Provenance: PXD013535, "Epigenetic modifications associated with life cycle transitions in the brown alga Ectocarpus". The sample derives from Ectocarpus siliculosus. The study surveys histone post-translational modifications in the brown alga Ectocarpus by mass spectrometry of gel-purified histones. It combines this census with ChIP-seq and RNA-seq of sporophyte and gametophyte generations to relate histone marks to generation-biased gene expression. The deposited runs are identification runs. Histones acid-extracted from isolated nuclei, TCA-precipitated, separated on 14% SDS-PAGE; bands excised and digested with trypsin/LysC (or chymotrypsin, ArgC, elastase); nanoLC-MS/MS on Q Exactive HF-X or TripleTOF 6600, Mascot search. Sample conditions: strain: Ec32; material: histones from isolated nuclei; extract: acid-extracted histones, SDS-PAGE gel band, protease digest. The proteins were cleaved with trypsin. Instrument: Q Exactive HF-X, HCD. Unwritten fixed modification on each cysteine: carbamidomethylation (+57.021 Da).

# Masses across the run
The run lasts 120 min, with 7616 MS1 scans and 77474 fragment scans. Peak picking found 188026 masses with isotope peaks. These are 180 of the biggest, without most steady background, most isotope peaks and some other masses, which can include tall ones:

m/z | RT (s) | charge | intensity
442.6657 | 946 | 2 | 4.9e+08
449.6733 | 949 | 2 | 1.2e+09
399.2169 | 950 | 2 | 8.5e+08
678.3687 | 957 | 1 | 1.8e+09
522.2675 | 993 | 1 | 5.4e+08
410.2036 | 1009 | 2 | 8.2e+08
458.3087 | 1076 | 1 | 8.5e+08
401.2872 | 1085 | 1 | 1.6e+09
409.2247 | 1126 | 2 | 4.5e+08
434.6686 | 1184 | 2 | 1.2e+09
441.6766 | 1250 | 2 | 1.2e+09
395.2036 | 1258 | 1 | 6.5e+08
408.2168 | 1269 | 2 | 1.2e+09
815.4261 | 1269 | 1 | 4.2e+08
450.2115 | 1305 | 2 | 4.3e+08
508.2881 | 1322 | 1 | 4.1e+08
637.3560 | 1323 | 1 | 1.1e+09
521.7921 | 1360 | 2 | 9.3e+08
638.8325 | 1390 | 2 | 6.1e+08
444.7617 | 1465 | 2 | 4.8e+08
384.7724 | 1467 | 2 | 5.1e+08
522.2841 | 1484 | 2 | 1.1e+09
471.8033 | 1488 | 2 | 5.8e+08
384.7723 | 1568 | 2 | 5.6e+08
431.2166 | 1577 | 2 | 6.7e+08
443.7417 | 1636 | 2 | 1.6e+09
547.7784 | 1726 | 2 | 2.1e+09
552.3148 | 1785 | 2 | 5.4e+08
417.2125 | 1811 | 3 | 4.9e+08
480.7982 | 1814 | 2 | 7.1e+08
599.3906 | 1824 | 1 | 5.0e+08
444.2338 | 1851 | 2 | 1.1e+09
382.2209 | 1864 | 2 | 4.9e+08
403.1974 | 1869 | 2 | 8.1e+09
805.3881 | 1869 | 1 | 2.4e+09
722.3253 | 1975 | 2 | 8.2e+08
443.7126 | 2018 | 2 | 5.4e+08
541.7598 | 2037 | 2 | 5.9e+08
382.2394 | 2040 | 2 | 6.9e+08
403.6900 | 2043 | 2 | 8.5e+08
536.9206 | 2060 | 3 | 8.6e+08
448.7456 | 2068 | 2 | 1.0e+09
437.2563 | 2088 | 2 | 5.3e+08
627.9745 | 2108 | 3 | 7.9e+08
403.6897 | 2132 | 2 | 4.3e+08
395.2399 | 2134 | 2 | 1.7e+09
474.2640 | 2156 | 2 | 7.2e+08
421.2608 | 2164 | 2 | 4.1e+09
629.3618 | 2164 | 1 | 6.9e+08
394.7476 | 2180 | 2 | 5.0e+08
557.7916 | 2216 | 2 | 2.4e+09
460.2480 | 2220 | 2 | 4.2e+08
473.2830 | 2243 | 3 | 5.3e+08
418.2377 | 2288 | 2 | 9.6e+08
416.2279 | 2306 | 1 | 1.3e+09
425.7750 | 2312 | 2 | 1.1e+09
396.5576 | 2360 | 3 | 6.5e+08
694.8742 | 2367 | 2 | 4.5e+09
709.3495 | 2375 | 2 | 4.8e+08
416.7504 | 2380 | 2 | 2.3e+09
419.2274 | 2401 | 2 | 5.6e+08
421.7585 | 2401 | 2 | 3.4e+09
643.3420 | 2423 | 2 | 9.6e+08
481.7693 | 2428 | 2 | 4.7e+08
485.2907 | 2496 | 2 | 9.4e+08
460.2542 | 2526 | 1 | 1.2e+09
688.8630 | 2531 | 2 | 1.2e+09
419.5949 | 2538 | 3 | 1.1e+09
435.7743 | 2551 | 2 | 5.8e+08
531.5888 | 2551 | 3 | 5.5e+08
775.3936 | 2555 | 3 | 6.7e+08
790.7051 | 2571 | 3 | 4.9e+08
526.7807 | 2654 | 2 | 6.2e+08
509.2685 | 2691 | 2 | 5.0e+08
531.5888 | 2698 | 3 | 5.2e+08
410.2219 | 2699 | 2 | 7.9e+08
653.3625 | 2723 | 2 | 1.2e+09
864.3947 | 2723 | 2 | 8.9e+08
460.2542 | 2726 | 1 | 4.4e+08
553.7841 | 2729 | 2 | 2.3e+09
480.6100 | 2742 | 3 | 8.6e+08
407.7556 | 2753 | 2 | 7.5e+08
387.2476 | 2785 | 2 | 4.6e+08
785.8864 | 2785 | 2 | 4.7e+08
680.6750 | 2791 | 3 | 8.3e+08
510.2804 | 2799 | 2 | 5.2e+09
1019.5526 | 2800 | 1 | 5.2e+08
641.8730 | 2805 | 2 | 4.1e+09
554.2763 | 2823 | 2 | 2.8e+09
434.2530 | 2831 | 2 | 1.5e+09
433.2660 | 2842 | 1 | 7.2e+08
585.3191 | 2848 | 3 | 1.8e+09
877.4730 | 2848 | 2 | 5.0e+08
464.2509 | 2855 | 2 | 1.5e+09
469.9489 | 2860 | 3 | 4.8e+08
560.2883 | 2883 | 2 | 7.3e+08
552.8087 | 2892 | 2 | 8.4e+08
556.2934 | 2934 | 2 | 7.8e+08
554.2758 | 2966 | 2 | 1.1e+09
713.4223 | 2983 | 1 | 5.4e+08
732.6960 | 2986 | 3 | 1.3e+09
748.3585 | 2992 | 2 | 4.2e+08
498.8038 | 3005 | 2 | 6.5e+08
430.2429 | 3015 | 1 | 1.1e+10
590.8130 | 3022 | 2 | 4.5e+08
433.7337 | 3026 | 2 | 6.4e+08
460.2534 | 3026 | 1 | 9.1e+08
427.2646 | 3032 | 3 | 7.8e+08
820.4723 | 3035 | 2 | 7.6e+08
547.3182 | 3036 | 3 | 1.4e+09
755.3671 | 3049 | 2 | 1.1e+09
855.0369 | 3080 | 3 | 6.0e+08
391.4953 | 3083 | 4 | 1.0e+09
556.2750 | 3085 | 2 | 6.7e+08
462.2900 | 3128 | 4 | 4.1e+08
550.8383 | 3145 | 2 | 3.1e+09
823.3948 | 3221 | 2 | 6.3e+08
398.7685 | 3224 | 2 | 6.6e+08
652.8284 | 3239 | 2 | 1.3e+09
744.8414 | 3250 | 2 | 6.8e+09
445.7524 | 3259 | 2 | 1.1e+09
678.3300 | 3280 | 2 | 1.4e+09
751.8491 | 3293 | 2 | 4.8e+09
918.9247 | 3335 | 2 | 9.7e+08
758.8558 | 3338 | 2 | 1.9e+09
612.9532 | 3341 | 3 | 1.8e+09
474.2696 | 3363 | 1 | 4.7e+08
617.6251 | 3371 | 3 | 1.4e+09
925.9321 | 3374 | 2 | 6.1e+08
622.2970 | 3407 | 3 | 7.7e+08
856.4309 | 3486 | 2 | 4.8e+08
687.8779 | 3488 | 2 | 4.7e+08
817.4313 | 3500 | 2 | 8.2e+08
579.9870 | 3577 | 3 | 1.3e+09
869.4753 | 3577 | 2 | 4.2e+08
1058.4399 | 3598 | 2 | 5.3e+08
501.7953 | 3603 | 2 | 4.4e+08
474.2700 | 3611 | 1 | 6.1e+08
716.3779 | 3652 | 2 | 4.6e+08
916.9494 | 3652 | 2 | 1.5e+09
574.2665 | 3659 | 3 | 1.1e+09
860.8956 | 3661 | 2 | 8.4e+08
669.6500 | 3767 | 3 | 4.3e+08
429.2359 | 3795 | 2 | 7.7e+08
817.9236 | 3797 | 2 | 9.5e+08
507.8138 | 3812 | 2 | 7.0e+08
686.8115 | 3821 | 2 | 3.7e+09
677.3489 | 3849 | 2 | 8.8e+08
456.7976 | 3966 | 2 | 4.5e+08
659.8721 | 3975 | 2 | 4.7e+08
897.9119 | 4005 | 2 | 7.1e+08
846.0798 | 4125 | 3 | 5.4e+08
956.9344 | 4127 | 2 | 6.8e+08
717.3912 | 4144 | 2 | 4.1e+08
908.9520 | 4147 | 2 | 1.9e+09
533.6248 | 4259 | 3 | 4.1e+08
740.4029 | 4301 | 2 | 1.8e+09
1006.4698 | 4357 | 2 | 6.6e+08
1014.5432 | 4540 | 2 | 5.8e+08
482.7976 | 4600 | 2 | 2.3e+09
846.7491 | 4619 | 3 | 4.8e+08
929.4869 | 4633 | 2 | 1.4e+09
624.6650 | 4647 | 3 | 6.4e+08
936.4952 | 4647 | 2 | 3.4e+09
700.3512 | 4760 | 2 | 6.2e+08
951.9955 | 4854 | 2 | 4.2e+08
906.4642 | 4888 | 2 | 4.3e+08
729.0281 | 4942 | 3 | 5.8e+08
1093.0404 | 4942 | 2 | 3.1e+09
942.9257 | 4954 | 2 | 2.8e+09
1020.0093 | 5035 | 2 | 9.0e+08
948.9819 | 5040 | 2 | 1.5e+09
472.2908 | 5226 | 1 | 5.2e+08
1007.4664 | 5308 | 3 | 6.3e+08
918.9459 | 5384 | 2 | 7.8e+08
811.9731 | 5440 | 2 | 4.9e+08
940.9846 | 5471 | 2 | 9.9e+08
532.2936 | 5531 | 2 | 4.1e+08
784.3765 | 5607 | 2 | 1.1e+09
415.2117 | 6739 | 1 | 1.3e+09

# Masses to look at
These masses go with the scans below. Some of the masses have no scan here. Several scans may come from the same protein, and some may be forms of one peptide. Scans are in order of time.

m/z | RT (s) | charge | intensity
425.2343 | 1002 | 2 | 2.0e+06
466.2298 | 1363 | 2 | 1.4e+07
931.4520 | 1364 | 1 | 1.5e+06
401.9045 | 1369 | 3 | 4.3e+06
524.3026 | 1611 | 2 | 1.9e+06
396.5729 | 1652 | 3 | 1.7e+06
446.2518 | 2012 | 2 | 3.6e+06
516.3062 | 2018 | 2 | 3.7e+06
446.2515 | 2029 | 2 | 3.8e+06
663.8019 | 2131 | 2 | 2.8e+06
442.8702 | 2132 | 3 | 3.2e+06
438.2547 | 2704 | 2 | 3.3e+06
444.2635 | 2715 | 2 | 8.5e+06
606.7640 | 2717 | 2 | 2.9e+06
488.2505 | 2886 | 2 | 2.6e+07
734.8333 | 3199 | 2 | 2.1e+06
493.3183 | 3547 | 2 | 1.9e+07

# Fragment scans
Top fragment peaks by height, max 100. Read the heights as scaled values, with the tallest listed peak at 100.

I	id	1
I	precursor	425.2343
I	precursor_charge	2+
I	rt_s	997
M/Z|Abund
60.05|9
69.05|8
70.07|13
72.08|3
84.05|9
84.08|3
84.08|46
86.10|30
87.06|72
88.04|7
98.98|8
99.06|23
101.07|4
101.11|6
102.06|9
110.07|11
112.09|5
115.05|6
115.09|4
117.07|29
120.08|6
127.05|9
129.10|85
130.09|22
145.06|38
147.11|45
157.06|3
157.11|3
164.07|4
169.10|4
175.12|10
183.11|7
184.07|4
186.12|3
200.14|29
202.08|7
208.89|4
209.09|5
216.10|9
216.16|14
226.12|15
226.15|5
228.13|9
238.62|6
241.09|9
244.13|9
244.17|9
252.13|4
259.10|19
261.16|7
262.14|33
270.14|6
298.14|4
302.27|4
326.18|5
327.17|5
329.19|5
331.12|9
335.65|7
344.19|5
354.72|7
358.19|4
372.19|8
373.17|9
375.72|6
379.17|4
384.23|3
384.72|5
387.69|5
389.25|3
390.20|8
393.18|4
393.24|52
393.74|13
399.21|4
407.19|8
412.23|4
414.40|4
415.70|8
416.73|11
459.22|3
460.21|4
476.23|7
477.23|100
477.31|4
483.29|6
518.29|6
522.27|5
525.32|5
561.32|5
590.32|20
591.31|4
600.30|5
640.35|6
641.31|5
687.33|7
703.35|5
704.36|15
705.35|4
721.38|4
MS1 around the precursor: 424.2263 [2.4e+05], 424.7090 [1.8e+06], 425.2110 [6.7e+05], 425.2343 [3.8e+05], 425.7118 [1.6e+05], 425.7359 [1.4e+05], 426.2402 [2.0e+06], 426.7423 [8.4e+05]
Marked peaks: {"84.08": "imm. K-NH3", "86.10": "imm. L/I", "87.06": "imm. N", "101.11": "imm. K", "112.09": "imm. R-NH3", "129.10": "y1-H2O", "130.09": "y1-NH3", "147.11": "y1", "238.62": "b4++", "244.13": "y2-NH3", "261.16": "y2", "329.19": "b3", "393.24": "p-CH4SO++", "412.23": "b4-CH4SO", "416.73": "p-NH3++", "476.23": "b4", "525.32": "b5-CH4SO", "703.35": "b6"}
Plausible peptides:
1. RTAM(+15.99)LNK (about even, 40%)
From: 30S ribosomal protein S15 (Esi_0052_0010, D8LP06), if the peptide is right
Probable second peptide in the scan: GSNISQDK [z=2] - b2 145.06, b3 259.10, y2 262.14, b4 372.19, y3 390.20, b5 459.22, y4 477.23, y5 590.32, y6 704.36

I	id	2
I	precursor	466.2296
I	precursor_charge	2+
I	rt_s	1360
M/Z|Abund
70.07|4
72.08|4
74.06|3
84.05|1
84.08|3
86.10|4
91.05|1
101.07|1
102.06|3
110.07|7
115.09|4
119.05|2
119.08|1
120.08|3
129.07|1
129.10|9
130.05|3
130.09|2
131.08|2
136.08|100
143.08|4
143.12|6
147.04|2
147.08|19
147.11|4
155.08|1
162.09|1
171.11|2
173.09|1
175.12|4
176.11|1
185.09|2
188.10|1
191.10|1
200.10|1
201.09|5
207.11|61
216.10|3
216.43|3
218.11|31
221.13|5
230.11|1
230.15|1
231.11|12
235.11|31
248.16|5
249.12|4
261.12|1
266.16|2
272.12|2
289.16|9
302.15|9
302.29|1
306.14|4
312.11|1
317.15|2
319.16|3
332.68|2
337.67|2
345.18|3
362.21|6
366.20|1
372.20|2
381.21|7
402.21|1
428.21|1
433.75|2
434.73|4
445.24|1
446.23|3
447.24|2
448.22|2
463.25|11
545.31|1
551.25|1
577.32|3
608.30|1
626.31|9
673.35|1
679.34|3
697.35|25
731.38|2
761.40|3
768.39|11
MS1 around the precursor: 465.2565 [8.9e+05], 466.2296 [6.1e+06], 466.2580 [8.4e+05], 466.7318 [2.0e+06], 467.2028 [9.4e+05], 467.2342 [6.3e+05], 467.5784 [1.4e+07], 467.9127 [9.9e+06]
Marked peaks: {"74.06": "imm. T", "84.08": "imm. K-NH3", "115.09": "AA-CO internal", "129.10": "y1-H2O", "130.09": "y1-NH3", "136.08": "imm. Y", "143.08": "AA internal", "147.11": "y1", "188.10": "TN-CO internal", "207.11": "a2", "216.10": "TN internal", "230.15": "y2-H2O", "235.11": "b2", "248.16": "y2", "306.14": "b3", "317.15": "TNT internal", "345.18": "y3-NH3", "362.21": "y3", "445.24": "y4-H2O", "446.23": "y4-NH3", "463.25": "y4", "608.30": "y5-H2O", "626.31": "y5", "679.34": "y6-H2O", "697.35": "y6", "768.39": "y7"}
Plausible peptides:
1. YAAYTNTK (almost certain, 99%)
From: 30S ribosomal protein S15 (Esi_0052_0010, D8LP06)

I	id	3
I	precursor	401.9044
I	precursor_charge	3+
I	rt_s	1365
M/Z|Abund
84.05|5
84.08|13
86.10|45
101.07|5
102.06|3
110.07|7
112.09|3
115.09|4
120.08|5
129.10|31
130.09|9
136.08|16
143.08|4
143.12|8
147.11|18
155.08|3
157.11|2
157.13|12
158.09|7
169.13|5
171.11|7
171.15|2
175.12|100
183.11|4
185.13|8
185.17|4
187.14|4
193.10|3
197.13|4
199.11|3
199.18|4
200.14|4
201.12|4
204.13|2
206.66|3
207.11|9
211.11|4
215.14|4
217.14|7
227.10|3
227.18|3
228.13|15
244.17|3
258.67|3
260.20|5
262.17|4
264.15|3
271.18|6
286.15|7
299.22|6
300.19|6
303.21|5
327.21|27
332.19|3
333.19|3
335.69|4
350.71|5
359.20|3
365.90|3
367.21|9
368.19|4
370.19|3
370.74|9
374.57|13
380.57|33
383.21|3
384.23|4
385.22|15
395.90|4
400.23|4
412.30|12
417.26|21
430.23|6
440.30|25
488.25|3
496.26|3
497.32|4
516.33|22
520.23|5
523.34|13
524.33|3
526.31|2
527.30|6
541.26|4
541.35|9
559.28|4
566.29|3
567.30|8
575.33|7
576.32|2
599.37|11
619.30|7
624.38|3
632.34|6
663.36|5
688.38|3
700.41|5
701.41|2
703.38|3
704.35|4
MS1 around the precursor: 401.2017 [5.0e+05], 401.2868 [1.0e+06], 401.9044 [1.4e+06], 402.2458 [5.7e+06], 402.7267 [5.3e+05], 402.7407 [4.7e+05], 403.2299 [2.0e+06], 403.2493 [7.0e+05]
Marked peaks: {"84.08": "imm. K-NH3", "86.10": "imm. L/I", "112.09": "imm. R-NH3", "143.12": "GL-CO internal", "157.11": "y1-H2O", "158.09": "y1-NH3", "171.11": "GL internal", "175.12": "y1", "187.14": "IT-CO internal", "197.13": "IT-H2O internal", "199.18": "LI-CO internal", "215.14": "IT internal", "227.18": "LI internal", "258.67": "y4++", "262.17": "b5-H2O++", "271.18": "b5++", "299.22": "a3", "300.19": "y5-CH4SO++", "303.21": "y2", "327.21": "b3", "332.19": "y5++", "335.69": "b6-H2O++", "380.57": "p-CH4SO+++", "385.22": "b7-H2O++", "395.90": "p-H2O+++", "400.23": "y3-NH3", "412.30": "a4", "417.26": "y3", "440.30": "b4", "516.33": "y4", "523.34": "b5-H2O", "541.35": "b5", "599.37": "y5-CH4SO", "663.36": "y5", "688.38": "b6", "700.41": "y6-CH4SO"}
Plausible peptides:
1. RGLITM(+15.99)VNKR (almost certain, 99%)
From: 30S ribosomal protein S15 (Esi_0052_0010, D8LP06)

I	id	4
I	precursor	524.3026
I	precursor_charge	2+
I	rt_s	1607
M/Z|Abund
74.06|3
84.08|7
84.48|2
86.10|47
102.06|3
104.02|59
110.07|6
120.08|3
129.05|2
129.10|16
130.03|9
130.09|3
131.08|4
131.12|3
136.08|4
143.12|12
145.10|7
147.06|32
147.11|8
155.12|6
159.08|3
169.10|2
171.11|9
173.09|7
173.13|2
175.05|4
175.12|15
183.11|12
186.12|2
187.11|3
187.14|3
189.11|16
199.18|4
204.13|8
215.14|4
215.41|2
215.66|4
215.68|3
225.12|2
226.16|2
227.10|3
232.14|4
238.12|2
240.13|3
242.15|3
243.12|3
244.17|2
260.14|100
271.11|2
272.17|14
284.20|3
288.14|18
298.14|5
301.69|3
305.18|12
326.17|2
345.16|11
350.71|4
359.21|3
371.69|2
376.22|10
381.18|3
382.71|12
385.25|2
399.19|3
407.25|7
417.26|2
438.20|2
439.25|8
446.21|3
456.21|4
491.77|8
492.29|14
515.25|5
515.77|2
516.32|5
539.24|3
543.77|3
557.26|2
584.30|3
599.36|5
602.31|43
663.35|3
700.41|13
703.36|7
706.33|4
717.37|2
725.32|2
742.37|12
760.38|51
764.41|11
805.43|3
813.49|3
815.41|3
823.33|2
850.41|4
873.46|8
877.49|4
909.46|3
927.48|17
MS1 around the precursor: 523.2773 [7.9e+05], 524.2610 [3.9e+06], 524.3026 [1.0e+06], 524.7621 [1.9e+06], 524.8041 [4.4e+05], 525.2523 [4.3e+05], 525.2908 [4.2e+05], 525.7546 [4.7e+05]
Against scan 3, the neutral mass is about 156.10 Da lighter. The peaks in common include scan 3's y1, y3, y4 and y5. Moved by the same mass: that scan's b3 to 171.11 (b2 here), b4 to 284.20 (b3 here), b5 to 385.25 (b4 here).
Marked peaks: {"74.06": "imm. T", "84.08": "imm. K-NH3", "86.10": "imm. L/I", "143.12": "a2", "171.11": "b2", "175.12": "y1", "284.20": "b3", "350.71": "y6-CH4SO++", "382.71": "y6++", "385.25": "b4", "407.25": "y7-CH4SO++", "417.26": "y3", "439.25": "y7++", "516.32": "y4", "599.36": "y5-CH4SO", "663.35": "y5", "700.41": "y6-CH4SO", "764.41": "y6", "877.49": "y7"}
Plausible peptides:
1. GLITM(+15.99)VNKR (almost certain, 99%)
From: 30S ribosomal protein S15 (Esi_0052_0010, D8LP06)

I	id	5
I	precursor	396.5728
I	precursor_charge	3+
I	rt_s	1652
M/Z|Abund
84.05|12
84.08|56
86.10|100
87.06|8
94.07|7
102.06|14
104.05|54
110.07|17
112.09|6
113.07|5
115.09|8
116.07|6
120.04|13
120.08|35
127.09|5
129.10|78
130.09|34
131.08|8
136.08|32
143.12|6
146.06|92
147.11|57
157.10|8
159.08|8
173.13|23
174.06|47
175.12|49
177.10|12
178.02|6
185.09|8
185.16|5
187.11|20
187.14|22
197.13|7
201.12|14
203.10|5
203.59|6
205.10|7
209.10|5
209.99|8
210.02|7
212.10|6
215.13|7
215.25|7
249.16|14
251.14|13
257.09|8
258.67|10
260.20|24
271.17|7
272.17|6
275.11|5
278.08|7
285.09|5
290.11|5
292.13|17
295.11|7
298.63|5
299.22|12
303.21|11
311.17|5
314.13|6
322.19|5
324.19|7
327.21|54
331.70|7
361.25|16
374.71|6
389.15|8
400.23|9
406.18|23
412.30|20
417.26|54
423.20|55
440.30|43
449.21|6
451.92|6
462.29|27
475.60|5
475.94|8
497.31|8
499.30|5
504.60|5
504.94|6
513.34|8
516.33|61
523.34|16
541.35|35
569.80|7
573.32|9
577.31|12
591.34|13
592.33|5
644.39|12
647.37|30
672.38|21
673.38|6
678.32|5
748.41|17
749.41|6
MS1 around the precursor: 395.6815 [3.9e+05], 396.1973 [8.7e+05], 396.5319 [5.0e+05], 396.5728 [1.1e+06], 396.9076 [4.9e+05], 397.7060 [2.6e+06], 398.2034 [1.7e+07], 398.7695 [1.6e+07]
Compared with scan 3, the neutral mass is about 15.99 Da lighter. Shared peaks include scan 3's b4, b5, b5++, y1, y2, y3, y4 and y4++. Shifted by that mass, divided by the ion's charge: that scan's b6 to 672.38, y5 to 647.37, y5++ to 324.19.
Marked peaks: {"84.08": "imm. K-NH3", "86.10": "imm. L/I", "87.06": "imm. N", "104.05": "imm. M", "112.09": "imm. R-NH3", "175.12": "y1", "258.67": "y4++", "271.17": "b5++", "299.22": "a3", "303.21": "y2", "324.19": "y5++", "327.21": "b3", "374.71": "y6++", "400.23": "y3-NH3", "412.30": "a4", "417.26": "y3", "440.30": "b4", "499.30": "y4-NH3", "516.33": "y4", "523.34": "b5-H2O", "541.35": "b5", "644.39": "a6", "647.37": "y5", "672.38": "b6", "748.41": "y6"}
Plausible peptides:
1. RGLITMVNKR (almost certain, 99%)
From: 30S ribosomal protein S15 (Esi_0052_0010, D8LP06)

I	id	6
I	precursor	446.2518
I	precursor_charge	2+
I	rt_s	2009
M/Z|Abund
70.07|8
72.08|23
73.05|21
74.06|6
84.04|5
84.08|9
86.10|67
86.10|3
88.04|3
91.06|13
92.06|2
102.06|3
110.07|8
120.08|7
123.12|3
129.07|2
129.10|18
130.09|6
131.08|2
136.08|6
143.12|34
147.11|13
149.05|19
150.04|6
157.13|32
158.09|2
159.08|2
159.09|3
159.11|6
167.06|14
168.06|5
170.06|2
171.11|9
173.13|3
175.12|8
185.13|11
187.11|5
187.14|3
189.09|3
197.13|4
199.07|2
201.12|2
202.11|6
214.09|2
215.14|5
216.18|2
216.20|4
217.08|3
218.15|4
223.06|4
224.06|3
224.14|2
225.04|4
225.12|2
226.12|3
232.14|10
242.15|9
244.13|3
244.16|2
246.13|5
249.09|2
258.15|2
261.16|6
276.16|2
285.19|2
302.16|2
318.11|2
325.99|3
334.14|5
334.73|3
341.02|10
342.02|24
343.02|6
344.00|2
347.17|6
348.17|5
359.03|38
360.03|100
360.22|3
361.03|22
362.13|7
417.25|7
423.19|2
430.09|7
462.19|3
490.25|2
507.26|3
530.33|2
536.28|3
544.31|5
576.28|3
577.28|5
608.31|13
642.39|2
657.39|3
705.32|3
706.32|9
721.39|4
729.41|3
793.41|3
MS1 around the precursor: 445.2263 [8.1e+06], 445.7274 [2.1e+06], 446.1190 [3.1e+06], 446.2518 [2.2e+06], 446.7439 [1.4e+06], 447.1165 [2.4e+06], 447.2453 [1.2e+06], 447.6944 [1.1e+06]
Compared with scan 4, this peptide measures about 156.10 Da lighter. Recurring here: scan 4's b2. Moved by the same mass: that scan's y3 to 261.16 (y2 here), y4 to 360.22 (y3 here), y5 to 507.26 (y4 here), y6 to 608.31 (y5 here), y7 to 721.39 (y6 here).
Marked peaks: {"72.08": "imm. V", "74.06": "imm. T", "84.08": "imm. K-NH3", "86.10": "imm. L/I", "129.10": "y1-H2O", "130.09": "y1-NH3", "143.12": "a2", "147.11": "y1", "171.11": "b2", "244.13": "y2-NH3", "261.16": "y2", "360.22": "y3", "507.26": "y4", "544.31": "y5-CH4SO", "608.31": "y5", "657.39": "y6-CH4SO", "721.39": "y6"}
Plausible peptides:
1. GLITM(+15.99)VNK (almost certain, 99%)
From: 30S ribosomal protein S15 (Esi_0052_0010, D8LP06)

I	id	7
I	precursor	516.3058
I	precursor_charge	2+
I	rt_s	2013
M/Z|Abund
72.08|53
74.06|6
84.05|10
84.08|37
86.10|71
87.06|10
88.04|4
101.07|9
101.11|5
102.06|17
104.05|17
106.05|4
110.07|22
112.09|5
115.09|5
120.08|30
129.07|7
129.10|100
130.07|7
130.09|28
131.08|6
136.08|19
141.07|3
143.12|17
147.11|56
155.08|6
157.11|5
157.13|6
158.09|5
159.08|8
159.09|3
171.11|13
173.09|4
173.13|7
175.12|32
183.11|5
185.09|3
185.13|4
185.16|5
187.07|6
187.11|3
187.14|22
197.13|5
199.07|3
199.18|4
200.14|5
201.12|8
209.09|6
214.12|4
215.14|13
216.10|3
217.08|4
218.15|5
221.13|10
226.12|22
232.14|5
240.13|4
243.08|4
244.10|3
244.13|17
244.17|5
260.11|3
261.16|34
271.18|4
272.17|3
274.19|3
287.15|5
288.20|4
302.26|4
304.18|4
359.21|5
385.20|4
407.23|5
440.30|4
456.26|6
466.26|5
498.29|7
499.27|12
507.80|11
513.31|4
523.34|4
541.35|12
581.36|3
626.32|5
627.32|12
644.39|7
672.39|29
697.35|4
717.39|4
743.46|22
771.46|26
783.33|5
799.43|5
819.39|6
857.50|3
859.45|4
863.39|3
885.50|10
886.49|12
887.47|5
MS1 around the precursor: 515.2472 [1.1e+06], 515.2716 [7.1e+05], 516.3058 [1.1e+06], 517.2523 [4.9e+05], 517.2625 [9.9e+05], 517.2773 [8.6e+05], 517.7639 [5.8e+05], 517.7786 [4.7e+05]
Compared with scan 5, this peptide measures about 156.10 Da lighter. The peaks in common include that scan's b4, b5, b5++ and b6. Moved by the same mass: scan 5's y2 to 147.11 (y1 here), y3 to 261.16 (y2 here).
Marked peaks: {"72.08": "imm. V", "74.06": "imm. T", "84.08": "imm. K-NH3", "86.10": "imm. L/I", "87.06": "imm. N", "101.11": "imm. K", "104.05": "imm. M", "112.09": "imm. R-NH3", "129.10": "y1-H2O", "130.09": "y1-NH3", "147.11": "y1", "244.13": "y2-NH3", "261.16": "y2", "271.18": "b5++", "440.30": "b4", "507.80": "p-NH3++", "523.34": "b5-H2O", "541.35": "b5", "644.39": "a6", "672.39": "b6", "743.46": "a7", "771.46": "b7", "857.50": "y8-H2O", "885.50": "b8"}
Plausible peptides:
1. RGLITMVNK (more likely than not, 70%)
From: 30S ribosomal protein S15 (Esi_0052_0010, D8LP06), if the peptide is right

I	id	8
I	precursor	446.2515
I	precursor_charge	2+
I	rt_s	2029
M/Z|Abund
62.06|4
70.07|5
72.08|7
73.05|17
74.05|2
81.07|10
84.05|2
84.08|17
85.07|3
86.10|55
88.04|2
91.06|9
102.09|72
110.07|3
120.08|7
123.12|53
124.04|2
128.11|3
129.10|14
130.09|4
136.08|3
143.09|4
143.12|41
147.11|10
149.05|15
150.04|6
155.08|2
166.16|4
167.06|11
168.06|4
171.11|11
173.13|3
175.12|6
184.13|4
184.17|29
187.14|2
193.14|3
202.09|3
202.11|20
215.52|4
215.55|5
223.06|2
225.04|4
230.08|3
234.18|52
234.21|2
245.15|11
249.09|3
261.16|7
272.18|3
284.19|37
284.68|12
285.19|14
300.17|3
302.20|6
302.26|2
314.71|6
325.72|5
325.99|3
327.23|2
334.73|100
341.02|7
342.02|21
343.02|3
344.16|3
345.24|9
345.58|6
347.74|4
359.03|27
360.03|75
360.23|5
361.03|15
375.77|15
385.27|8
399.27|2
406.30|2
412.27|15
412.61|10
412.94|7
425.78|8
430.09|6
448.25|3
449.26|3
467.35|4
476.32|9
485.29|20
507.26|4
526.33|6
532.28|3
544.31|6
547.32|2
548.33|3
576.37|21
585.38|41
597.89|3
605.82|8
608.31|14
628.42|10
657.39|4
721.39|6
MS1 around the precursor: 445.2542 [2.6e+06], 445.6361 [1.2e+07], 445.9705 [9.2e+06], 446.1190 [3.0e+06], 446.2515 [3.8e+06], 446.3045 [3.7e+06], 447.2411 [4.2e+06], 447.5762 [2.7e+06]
Same precursor as scan 6 and at about the same time. Recurring here: that scan's b2, y1, y2, y3, y4, y5 and y6.
Marked peaks: {"72.08": "imm. V", "84.08": "imm. K-NH3", "86.10": "imm. L/I", "129.10": "y1-H2O", "130.09": "y1-NH3", "143.12": "a2", "147.11": "y1", "171.11": "b2", "261.16": "y2", "360.23": "y3", "507.26": "y4", "532.28": "b5", "544.31": "y5-CH4SO", "608.31": "y5", "657.39": "y6-CH4SO", "721.39": "y6"}
Plausible peptides:
1. GLITM(+15.99)VNK (highly likely, 90%)
From: 30S ribosomal protein S15 (Esi_0052_0010, D8LP06)

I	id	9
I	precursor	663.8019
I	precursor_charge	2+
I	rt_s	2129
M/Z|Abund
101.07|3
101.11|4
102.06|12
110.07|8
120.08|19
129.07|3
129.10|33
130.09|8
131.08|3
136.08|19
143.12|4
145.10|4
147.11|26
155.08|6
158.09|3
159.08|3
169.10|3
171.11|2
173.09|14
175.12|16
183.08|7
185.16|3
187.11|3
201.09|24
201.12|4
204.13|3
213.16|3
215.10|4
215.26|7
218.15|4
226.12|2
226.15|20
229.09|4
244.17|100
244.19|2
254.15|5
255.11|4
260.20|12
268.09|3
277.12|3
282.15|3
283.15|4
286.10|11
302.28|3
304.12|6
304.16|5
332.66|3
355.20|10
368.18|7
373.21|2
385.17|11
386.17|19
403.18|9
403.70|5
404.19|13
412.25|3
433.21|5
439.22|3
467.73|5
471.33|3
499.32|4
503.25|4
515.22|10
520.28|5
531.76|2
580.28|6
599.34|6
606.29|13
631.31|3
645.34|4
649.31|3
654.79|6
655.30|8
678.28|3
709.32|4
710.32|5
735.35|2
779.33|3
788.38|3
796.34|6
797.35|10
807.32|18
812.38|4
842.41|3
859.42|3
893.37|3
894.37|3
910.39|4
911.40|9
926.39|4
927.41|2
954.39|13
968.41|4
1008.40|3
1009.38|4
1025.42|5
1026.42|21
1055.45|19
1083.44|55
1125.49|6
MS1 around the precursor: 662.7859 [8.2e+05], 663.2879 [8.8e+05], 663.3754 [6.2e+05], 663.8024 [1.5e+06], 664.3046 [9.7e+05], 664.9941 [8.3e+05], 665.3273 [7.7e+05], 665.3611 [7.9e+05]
Marked peaks: {"101.07": "imm. Q", "101.11": "imm. K", "102.06": "imm. E", "120.08": "imm. F", "129.10": "y1-H2O", "130.09": "y1-NH3", "136.08": "imm. Y", "147.11": "y1", "226.15": "y2-H2O", "244.17": "y2", "255.11": "b2-NH3", "277.12": "EF internal", "355.20": "y3-H2O", "503.25": "y4-NH3", "515.22": "b4", "520.28": "y4", "606.29": "y9++", "631.31": "y5-H2O", "649.31": "y5", "654.79": "p-H2O++", "655.30": "p-H2O++ 13C", "678.28": "b5", "779.33": "a6", "807.32": "b6", "812.38": "y6", "910.39": "y7-NH3", "927.41": "y7", "954.39": "b7", "1055.45": "a8", "1083.44": "b8"}
Plausible peptides:
1. DRQDYEFEPK (almost certain, 99%)
From: Saposin B-type domain-containing protein (Esi_0052_0007, D8LP04)
Probable second peptide in the scan: EAVDNSEFEER [z=2] - y1 175.12, b2 201.09, y2 304.16, y3 433.21, y4 580.28, y5 709.32, y6 796.34, y8 1025.42

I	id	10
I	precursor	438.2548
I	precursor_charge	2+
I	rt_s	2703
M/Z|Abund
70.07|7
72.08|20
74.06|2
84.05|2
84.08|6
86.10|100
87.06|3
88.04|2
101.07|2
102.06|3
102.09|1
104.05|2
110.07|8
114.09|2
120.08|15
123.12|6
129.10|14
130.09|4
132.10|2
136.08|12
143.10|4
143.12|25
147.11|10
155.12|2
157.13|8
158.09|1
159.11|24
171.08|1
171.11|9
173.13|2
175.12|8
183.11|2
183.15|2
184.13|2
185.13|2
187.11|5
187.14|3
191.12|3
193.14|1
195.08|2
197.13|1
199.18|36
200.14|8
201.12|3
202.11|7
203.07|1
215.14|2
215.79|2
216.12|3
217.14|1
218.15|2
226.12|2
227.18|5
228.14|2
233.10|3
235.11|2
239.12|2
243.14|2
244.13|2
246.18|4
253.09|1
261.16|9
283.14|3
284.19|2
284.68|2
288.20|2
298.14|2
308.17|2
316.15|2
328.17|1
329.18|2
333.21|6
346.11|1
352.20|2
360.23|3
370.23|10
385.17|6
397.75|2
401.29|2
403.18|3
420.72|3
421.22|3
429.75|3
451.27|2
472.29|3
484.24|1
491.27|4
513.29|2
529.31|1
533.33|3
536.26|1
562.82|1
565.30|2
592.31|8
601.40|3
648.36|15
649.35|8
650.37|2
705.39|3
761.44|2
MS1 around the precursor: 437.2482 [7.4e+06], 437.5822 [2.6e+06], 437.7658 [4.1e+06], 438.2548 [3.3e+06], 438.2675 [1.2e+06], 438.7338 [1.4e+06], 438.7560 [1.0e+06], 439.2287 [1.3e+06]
Relative to scan 8, the neutral mass is about 15.99 Da lighter. The peaks in common include that scan's b2, y1, y2 and y3. Moved by the same mass: that scan's y4 to 491.27, y5 to 592.31, y6 to 705.39.
Marked peaks: {"72.08": "imm. V", "74.06": "imm. T", "84.08": "imm. K-NH3", "86.10": "imm. L/I", "87.06": "imm. N", "104.05": "imm. M", "129.10": "y1-H2O", "130.09": "y1-NH3", "143.12": "a2", "147.11": "y1", "171.11": "b2", "244.13": "y2-NH3", "261.16": "y2", "360.23": "y3", "491.27": "y4", "592.31": "y5", "705.39": "y6"}
Plausible peptides:
1. GLITMVNK (almost certain, 99%)
From: 30S ribosomal protein S15 (Esi_0052_0010, D8LP06)

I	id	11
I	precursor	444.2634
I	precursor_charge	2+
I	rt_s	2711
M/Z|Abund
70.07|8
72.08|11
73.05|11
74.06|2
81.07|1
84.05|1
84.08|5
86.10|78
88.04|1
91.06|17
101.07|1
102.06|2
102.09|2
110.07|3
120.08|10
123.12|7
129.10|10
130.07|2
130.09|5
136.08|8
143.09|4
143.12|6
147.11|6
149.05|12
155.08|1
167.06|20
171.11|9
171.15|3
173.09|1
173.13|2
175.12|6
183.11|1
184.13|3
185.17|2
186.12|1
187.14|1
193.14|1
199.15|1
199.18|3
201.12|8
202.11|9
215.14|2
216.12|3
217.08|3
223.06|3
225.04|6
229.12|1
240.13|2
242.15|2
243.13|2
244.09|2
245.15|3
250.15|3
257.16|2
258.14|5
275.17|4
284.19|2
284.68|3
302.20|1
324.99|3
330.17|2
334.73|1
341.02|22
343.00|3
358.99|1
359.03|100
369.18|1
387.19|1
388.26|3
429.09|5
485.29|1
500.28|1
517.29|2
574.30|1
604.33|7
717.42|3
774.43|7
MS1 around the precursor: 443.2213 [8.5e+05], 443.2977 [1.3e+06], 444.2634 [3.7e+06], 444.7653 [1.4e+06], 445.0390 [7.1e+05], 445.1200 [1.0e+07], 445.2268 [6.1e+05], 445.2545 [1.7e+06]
Marked peaks: {"84.05": "imm. E-H2O", "84.08": "imm. K-NH3", "86.10": "imm. L/I", "101.07": "imm. Q", "102.06": "imm. E", "129.10": "y1-H2O", "130.09": "y1-NH3", "143.12": "a2", "147.11": "y1", "171.11": "b2", "257.16": "y2-H2O", "258.14": "y2-NH3", "275.17": "y2", "330.17": "LSE internal", "387.19": "GLSE internal", "388.26": "y3", "500.28": "b5", "517.29": "y4", "604.33": "y5", "717.42": "y6", "774.43": "y7"}
Plausible peptides:
1. LGLSELQK (almost certain, 99%)
From: Saposin B-type domain-containing protein (Esi_0052_0007, D8LP04)

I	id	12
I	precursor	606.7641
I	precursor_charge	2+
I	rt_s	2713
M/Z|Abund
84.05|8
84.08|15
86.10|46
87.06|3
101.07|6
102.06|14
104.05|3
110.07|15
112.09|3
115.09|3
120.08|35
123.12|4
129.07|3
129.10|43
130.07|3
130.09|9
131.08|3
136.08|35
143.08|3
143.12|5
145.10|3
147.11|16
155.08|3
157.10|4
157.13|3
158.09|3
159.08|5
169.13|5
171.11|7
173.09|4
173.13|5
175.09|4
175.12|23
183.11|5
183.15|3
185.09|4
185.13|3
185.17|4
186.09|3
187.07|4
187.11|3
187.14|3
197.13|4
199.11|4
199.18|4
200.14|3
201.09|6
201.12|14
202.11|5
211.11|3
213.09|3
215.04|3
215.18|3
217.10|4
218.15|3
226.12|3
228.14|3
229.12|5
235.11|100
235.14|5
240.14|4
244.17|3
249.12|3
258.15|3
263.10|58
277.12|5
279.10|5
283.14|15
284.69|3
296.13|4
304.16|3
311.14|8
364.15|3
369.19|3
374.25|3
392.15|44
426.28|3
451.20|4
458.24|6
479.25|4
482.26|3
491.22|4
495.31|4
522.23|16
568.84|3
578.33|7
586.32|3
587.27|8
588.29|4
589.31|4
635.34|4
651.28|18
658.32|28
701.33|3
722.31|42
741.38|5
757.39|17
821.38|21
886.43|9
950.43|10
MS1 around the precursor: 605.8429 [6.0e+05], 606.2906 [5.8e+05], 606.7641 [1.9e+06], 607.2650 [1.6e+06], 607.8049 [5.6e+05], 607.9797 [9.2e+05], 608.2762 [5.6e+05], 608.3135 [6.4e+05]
Marked peaks: {"84.05": "imm. E-H2O", "102.06": "imm. E", "104.05": "imm. M", "112.09": "imm. R-NH3", "120.08": "imm. F", "143.12": "VA-CO internal", "158.09": "y1-NH3", "171.11": "VA internal", "173.09": "AE-CO internal", "175.12": "y1", "201.09": "AE internal", "201.12": "EV-CO internal", "211.11": "EV-H2O internal", "229.12": "EV internal", "235.11": "a2", "249.12": "FE-CO internal", "263.10": "b2", "277.12": "FE internal", "304.16": "y2", "364.15": "a3", "392.15": "b3", "451.20": "y3", "458.24": "y4-CH4SO", "491.22": "b4", "522.23": "y4", "651.28": "y5", "658.32": "y6-CH4SO", "722.31": "y6", "757.39": "y7-CH4SO", "821.38": "y7", "886.43": "y8-CH4SO", "950.43": "y8"}
Plausible peptides:
1. DFEVAEAM(+15.99)ER (almost certain, 99%)
From: Saposin B-type domain-containing protein (Esi_0052_0007, D8LP04)

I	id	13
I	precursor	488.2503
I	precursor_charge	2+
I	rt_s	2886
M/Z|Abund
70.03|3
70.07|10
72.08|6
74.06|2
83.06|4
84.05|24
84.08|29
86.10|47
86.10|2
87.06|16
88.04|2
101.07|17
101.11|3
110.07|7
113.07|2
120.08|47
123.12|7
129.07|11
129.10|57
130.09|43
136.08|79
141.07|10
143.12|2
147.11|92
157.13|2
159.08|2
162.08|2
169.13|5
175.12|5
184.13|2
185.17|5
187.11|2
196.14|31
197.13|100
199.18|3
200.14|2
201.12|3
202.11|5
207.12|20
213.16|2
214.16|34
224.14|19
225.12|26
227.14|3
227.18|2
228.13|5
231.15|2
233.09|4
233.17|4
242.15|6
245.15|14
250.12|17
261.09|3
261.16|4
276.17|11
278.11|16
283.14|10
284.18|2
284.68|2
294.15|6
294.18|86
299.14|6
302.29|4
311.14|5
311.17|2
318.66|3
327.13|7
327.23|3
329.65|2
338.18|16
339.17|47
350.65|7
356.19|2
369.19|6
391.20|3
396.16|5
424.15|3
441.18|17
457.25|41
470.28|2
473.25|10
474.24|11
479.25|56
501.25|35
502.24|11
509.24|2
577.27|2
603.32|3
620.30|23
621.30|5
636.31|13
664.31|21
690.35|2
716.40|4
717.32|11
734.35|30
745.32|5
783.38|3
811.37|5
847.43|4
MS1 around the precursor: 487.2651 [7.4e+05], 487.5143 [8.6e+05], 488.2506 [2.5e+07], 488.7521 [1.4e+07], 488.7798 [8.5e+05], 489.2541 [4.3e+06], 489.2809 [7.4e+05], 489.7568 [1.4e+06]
Marked peaks: {"84.05": "imm. Q-NH3", "84.08": "imm. K-NH3", "86.10": "imm. L/I", "87.06": "imm. N", "101.07": "a1", "101.11": "imm. K", "120.08": "imm. F", "129.10": "y1-H2O", "130.09": "y1-NH3", "136.08": "imm. Y", "147.11": "y1", "200.14": "LN-CO internal", "214.16": "a2", "224.14": "b2-H2O", "225.12": "b2-NH3", "228.13": "LN internal", "242.15": "b2", "250.12": "NY-CO internal", "276.17": "y2-H2O", "278.11": "NY internal", "283.14": "YF-CO internal", "294.18": "y2", "299.14": "YY-CO internal", "311.14": "YF internal", "327.13": "YY internal", "338.18": "b3-H2O", "339.17": "b3-NH3", "356.19": "b3", "391.20": "LNY internal", "441.18": "NYY internal", "457.25": "y3", "479.25": "p-H2O++", "501.25": "b4-H2O", "620.30": "y4", "664.31": "b5-H2O", "717.32": "y5-NH3", "734.35": "y5", "811.37": "b6-H2O", "847.43": "y6"}
Plausible peptides:
1. QLNYYFK (almost certain, 99%)
From: 30S ribosomal protein S15 (Esi_0052_0010, D8LP06)

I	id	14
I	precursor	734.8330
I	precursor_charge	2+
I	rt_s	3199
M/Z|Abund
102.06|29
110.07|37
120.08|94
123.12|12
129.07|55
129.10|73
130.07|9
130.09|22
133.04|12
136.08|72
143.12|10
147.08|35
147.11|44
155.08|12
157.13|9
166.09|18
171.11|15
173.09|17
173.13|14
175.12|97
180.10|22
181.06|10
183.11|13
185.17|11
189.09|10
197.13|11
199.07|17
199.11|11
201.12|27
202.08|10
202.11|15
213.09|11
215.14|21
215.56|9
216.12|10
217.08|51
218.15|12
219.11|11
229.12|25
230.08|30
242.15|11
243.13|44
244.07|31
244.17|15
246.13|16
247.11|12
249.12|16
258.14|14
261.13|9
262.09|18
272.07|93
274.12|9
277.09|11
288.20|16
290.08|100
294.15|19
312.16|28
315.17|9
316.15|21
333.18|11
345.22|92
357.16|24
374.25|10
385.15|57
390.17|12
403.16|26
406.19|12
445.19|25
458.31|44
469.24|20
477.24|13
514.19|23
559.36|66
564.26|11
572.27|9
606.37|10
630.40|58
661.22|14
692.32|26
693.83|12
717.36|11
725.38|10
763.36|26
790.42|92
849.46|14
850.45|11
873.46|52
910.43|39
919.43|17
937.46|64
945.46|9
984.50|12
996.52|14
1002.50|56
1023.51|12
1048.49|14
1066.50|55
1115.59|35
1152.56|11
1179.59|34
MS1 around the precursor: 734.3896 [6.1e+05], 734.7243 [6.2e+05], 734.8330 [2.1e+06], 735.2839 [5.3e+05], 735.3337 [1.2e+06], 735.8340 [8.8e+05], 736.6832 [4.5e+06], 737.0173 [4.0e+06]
Marked peaks: {"102.06": "a1", "133.04": "imm. C(cam)", "175.12": "y1", "262.09": "a2", "272.07": "b2-H2O", "288.20": "y2", "290.08": "b2", "345.22": "y3", "385.15": "b3-H2O", "403.16": "b3", "458.31": "y4", "469.24": "y8++", "514.19": "b4-H2O", "559.36": "y5", "630.40": "y6", "790.42": "y7", "873.46": "y8-CH4SO", "937.46": "y8", "1002.50": "y9-CH4SO", "1048.49": "y9-H2O", "1066.50": "y9", "1115.59": "y10-CH4SO", "1179.59": "y10"}
Plausible peptides:
1. ECLEM(+15.99)CATLGIR (almost certain, 99%)
From: 30S ribosomal protein S15 (Esi_0052_0010, D8LP06)

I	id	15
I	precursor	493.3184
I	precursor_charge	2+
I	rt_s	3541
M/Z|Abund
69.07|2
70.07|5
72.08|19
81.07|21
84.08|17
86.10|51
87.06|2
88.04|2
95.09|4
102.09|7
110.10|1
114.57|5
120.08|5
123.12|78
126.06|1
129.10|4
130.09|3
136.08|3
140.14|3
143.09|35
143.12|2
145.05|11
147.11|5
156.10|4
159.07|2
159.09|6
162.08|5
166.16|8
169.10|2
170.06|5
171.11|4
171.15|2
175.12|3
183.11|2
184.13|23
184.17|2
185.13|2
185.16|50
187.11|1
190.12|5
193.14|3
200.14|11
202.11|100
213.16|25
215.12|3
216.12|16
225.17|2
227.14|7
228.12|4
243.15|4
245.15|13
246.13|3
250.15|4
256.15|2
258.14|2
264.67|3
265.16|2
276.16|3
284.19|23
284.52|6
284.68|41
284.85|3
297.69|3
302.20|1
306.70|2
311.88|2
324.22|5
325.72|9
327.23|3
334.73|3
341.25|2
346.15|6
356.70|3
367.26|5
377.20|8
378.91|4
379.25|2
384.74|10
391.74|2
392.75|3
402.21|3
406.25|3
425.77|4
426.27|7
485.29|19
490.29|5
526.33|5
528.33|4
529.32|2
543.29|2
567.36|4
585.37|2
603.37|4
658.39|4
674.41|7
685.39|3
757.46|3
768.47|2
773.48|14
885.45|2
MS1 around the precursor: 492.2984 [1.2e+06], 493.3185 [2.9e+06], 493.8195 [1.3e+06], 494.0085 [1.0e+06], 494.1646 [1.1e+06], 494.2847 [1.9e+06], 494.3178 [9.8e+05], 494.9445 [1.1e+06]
Marked peaks: {"72.08": "imm. V", "84.08": "imm. K-NH3", "86.10": "imm. L/I", "129.10": "y1-H2O", "130.09": "y1-NH3", "147.11": "y1", "185.16": "a2", "213.16": "b2", "258.14": "y2-H2O", "276.16": "y2", "377.20": "y3", "490.29": "y4", "603.37": "y5", "674.41": "y6", "773.48": "y7"}
Plausible peptides:
1. IVVAILTEK (almost certain, 99%)
From: 30S ribosomal protein S15 (Esi_0052_0010, D8LP06)

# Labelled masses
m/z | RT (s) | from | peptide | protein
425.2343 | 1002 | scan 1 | RTAM(+15.99)LNK (only a guess) | 30S ribosomal protein S15 (D8LP06), if the peptide is right
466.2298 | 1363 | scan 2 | YAAYTNTK | 30S ribosomal protein S15 (D8LP06)
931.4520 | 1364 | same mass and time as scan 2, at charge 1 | YAAYTNTK | 30S ribosomal protein S15 (D8LP06)
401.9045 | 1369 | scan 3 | RGLITM(+15.99)VNKR | 30S ribosomal protein S15 (D8LP06)
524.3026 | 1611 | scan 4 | GLITM(+15.99)VNKR | 30S ribosomal protein S15 (D8LP06)
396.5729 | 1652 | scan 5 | RGLITMVNKR | 30S ribosomal protein S15 (D8LP06)
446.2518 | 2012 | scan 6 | GLITM(+15.99)VNK | 30S ribosomal protein S15 (D8LP06)
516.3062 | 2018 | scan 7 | RGLITMVNK (uncertain) | 30S ribosomal protein S15 (D8LP06), if the peptide is right
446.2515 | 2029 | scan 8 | GLITM(+15.99)VNK | 30S ribosomal protein S15 (D8LP06)
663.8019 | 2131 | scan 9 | DRQDYEFEPK | Saposin B-type domain-containing protein (D8LP04)
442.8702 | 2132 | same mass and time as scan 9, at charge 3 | DRQDYEFEPK | Saposin B-type domain-containing protein (D8LP04)
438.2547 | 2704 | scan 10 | GLITMVNK | 30S ribosomal protein S15 (D8LP06)
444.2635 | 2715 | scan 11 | LGLSELQK | Saposin B-type domain-containing protein (D8LP04)
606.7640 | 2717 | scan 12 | DFEVAEAM(+15.99)ER | Saposin B-type domain-containing protein (D8LP04)
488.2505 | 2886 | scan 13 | QLNYYFK | 30S ribosomal protein S15 (D8LP06)
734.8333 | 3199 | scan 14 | ECLEM(+15.99)CATLGIR | 30S ribosomal protein S15 (D8LP06)
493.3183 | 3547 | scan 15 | IVVAILTEK | 30S ribosomal protein S15 (D8LP06)

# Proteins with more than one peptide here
- Scans 2, 3, 4, 5, 6, 8, 10, 13, 14 and 15: 7 peptides of 30S ribosomal protein S15 (Esi_0052_0010, D8LP06). These scans cover residues 120-128, 147-156, 159-165, 170-181 and 195-202 of its 240 residues. Scans 1 and 7 may belong here too.
- Scans 9, 11 and 12: 3 peptides of Saposin B-type domain-containing protein (Esi_0052_0007, D8LP04). These scans cover residues 145-152, 173-182 and 186-195 of its 246 residues.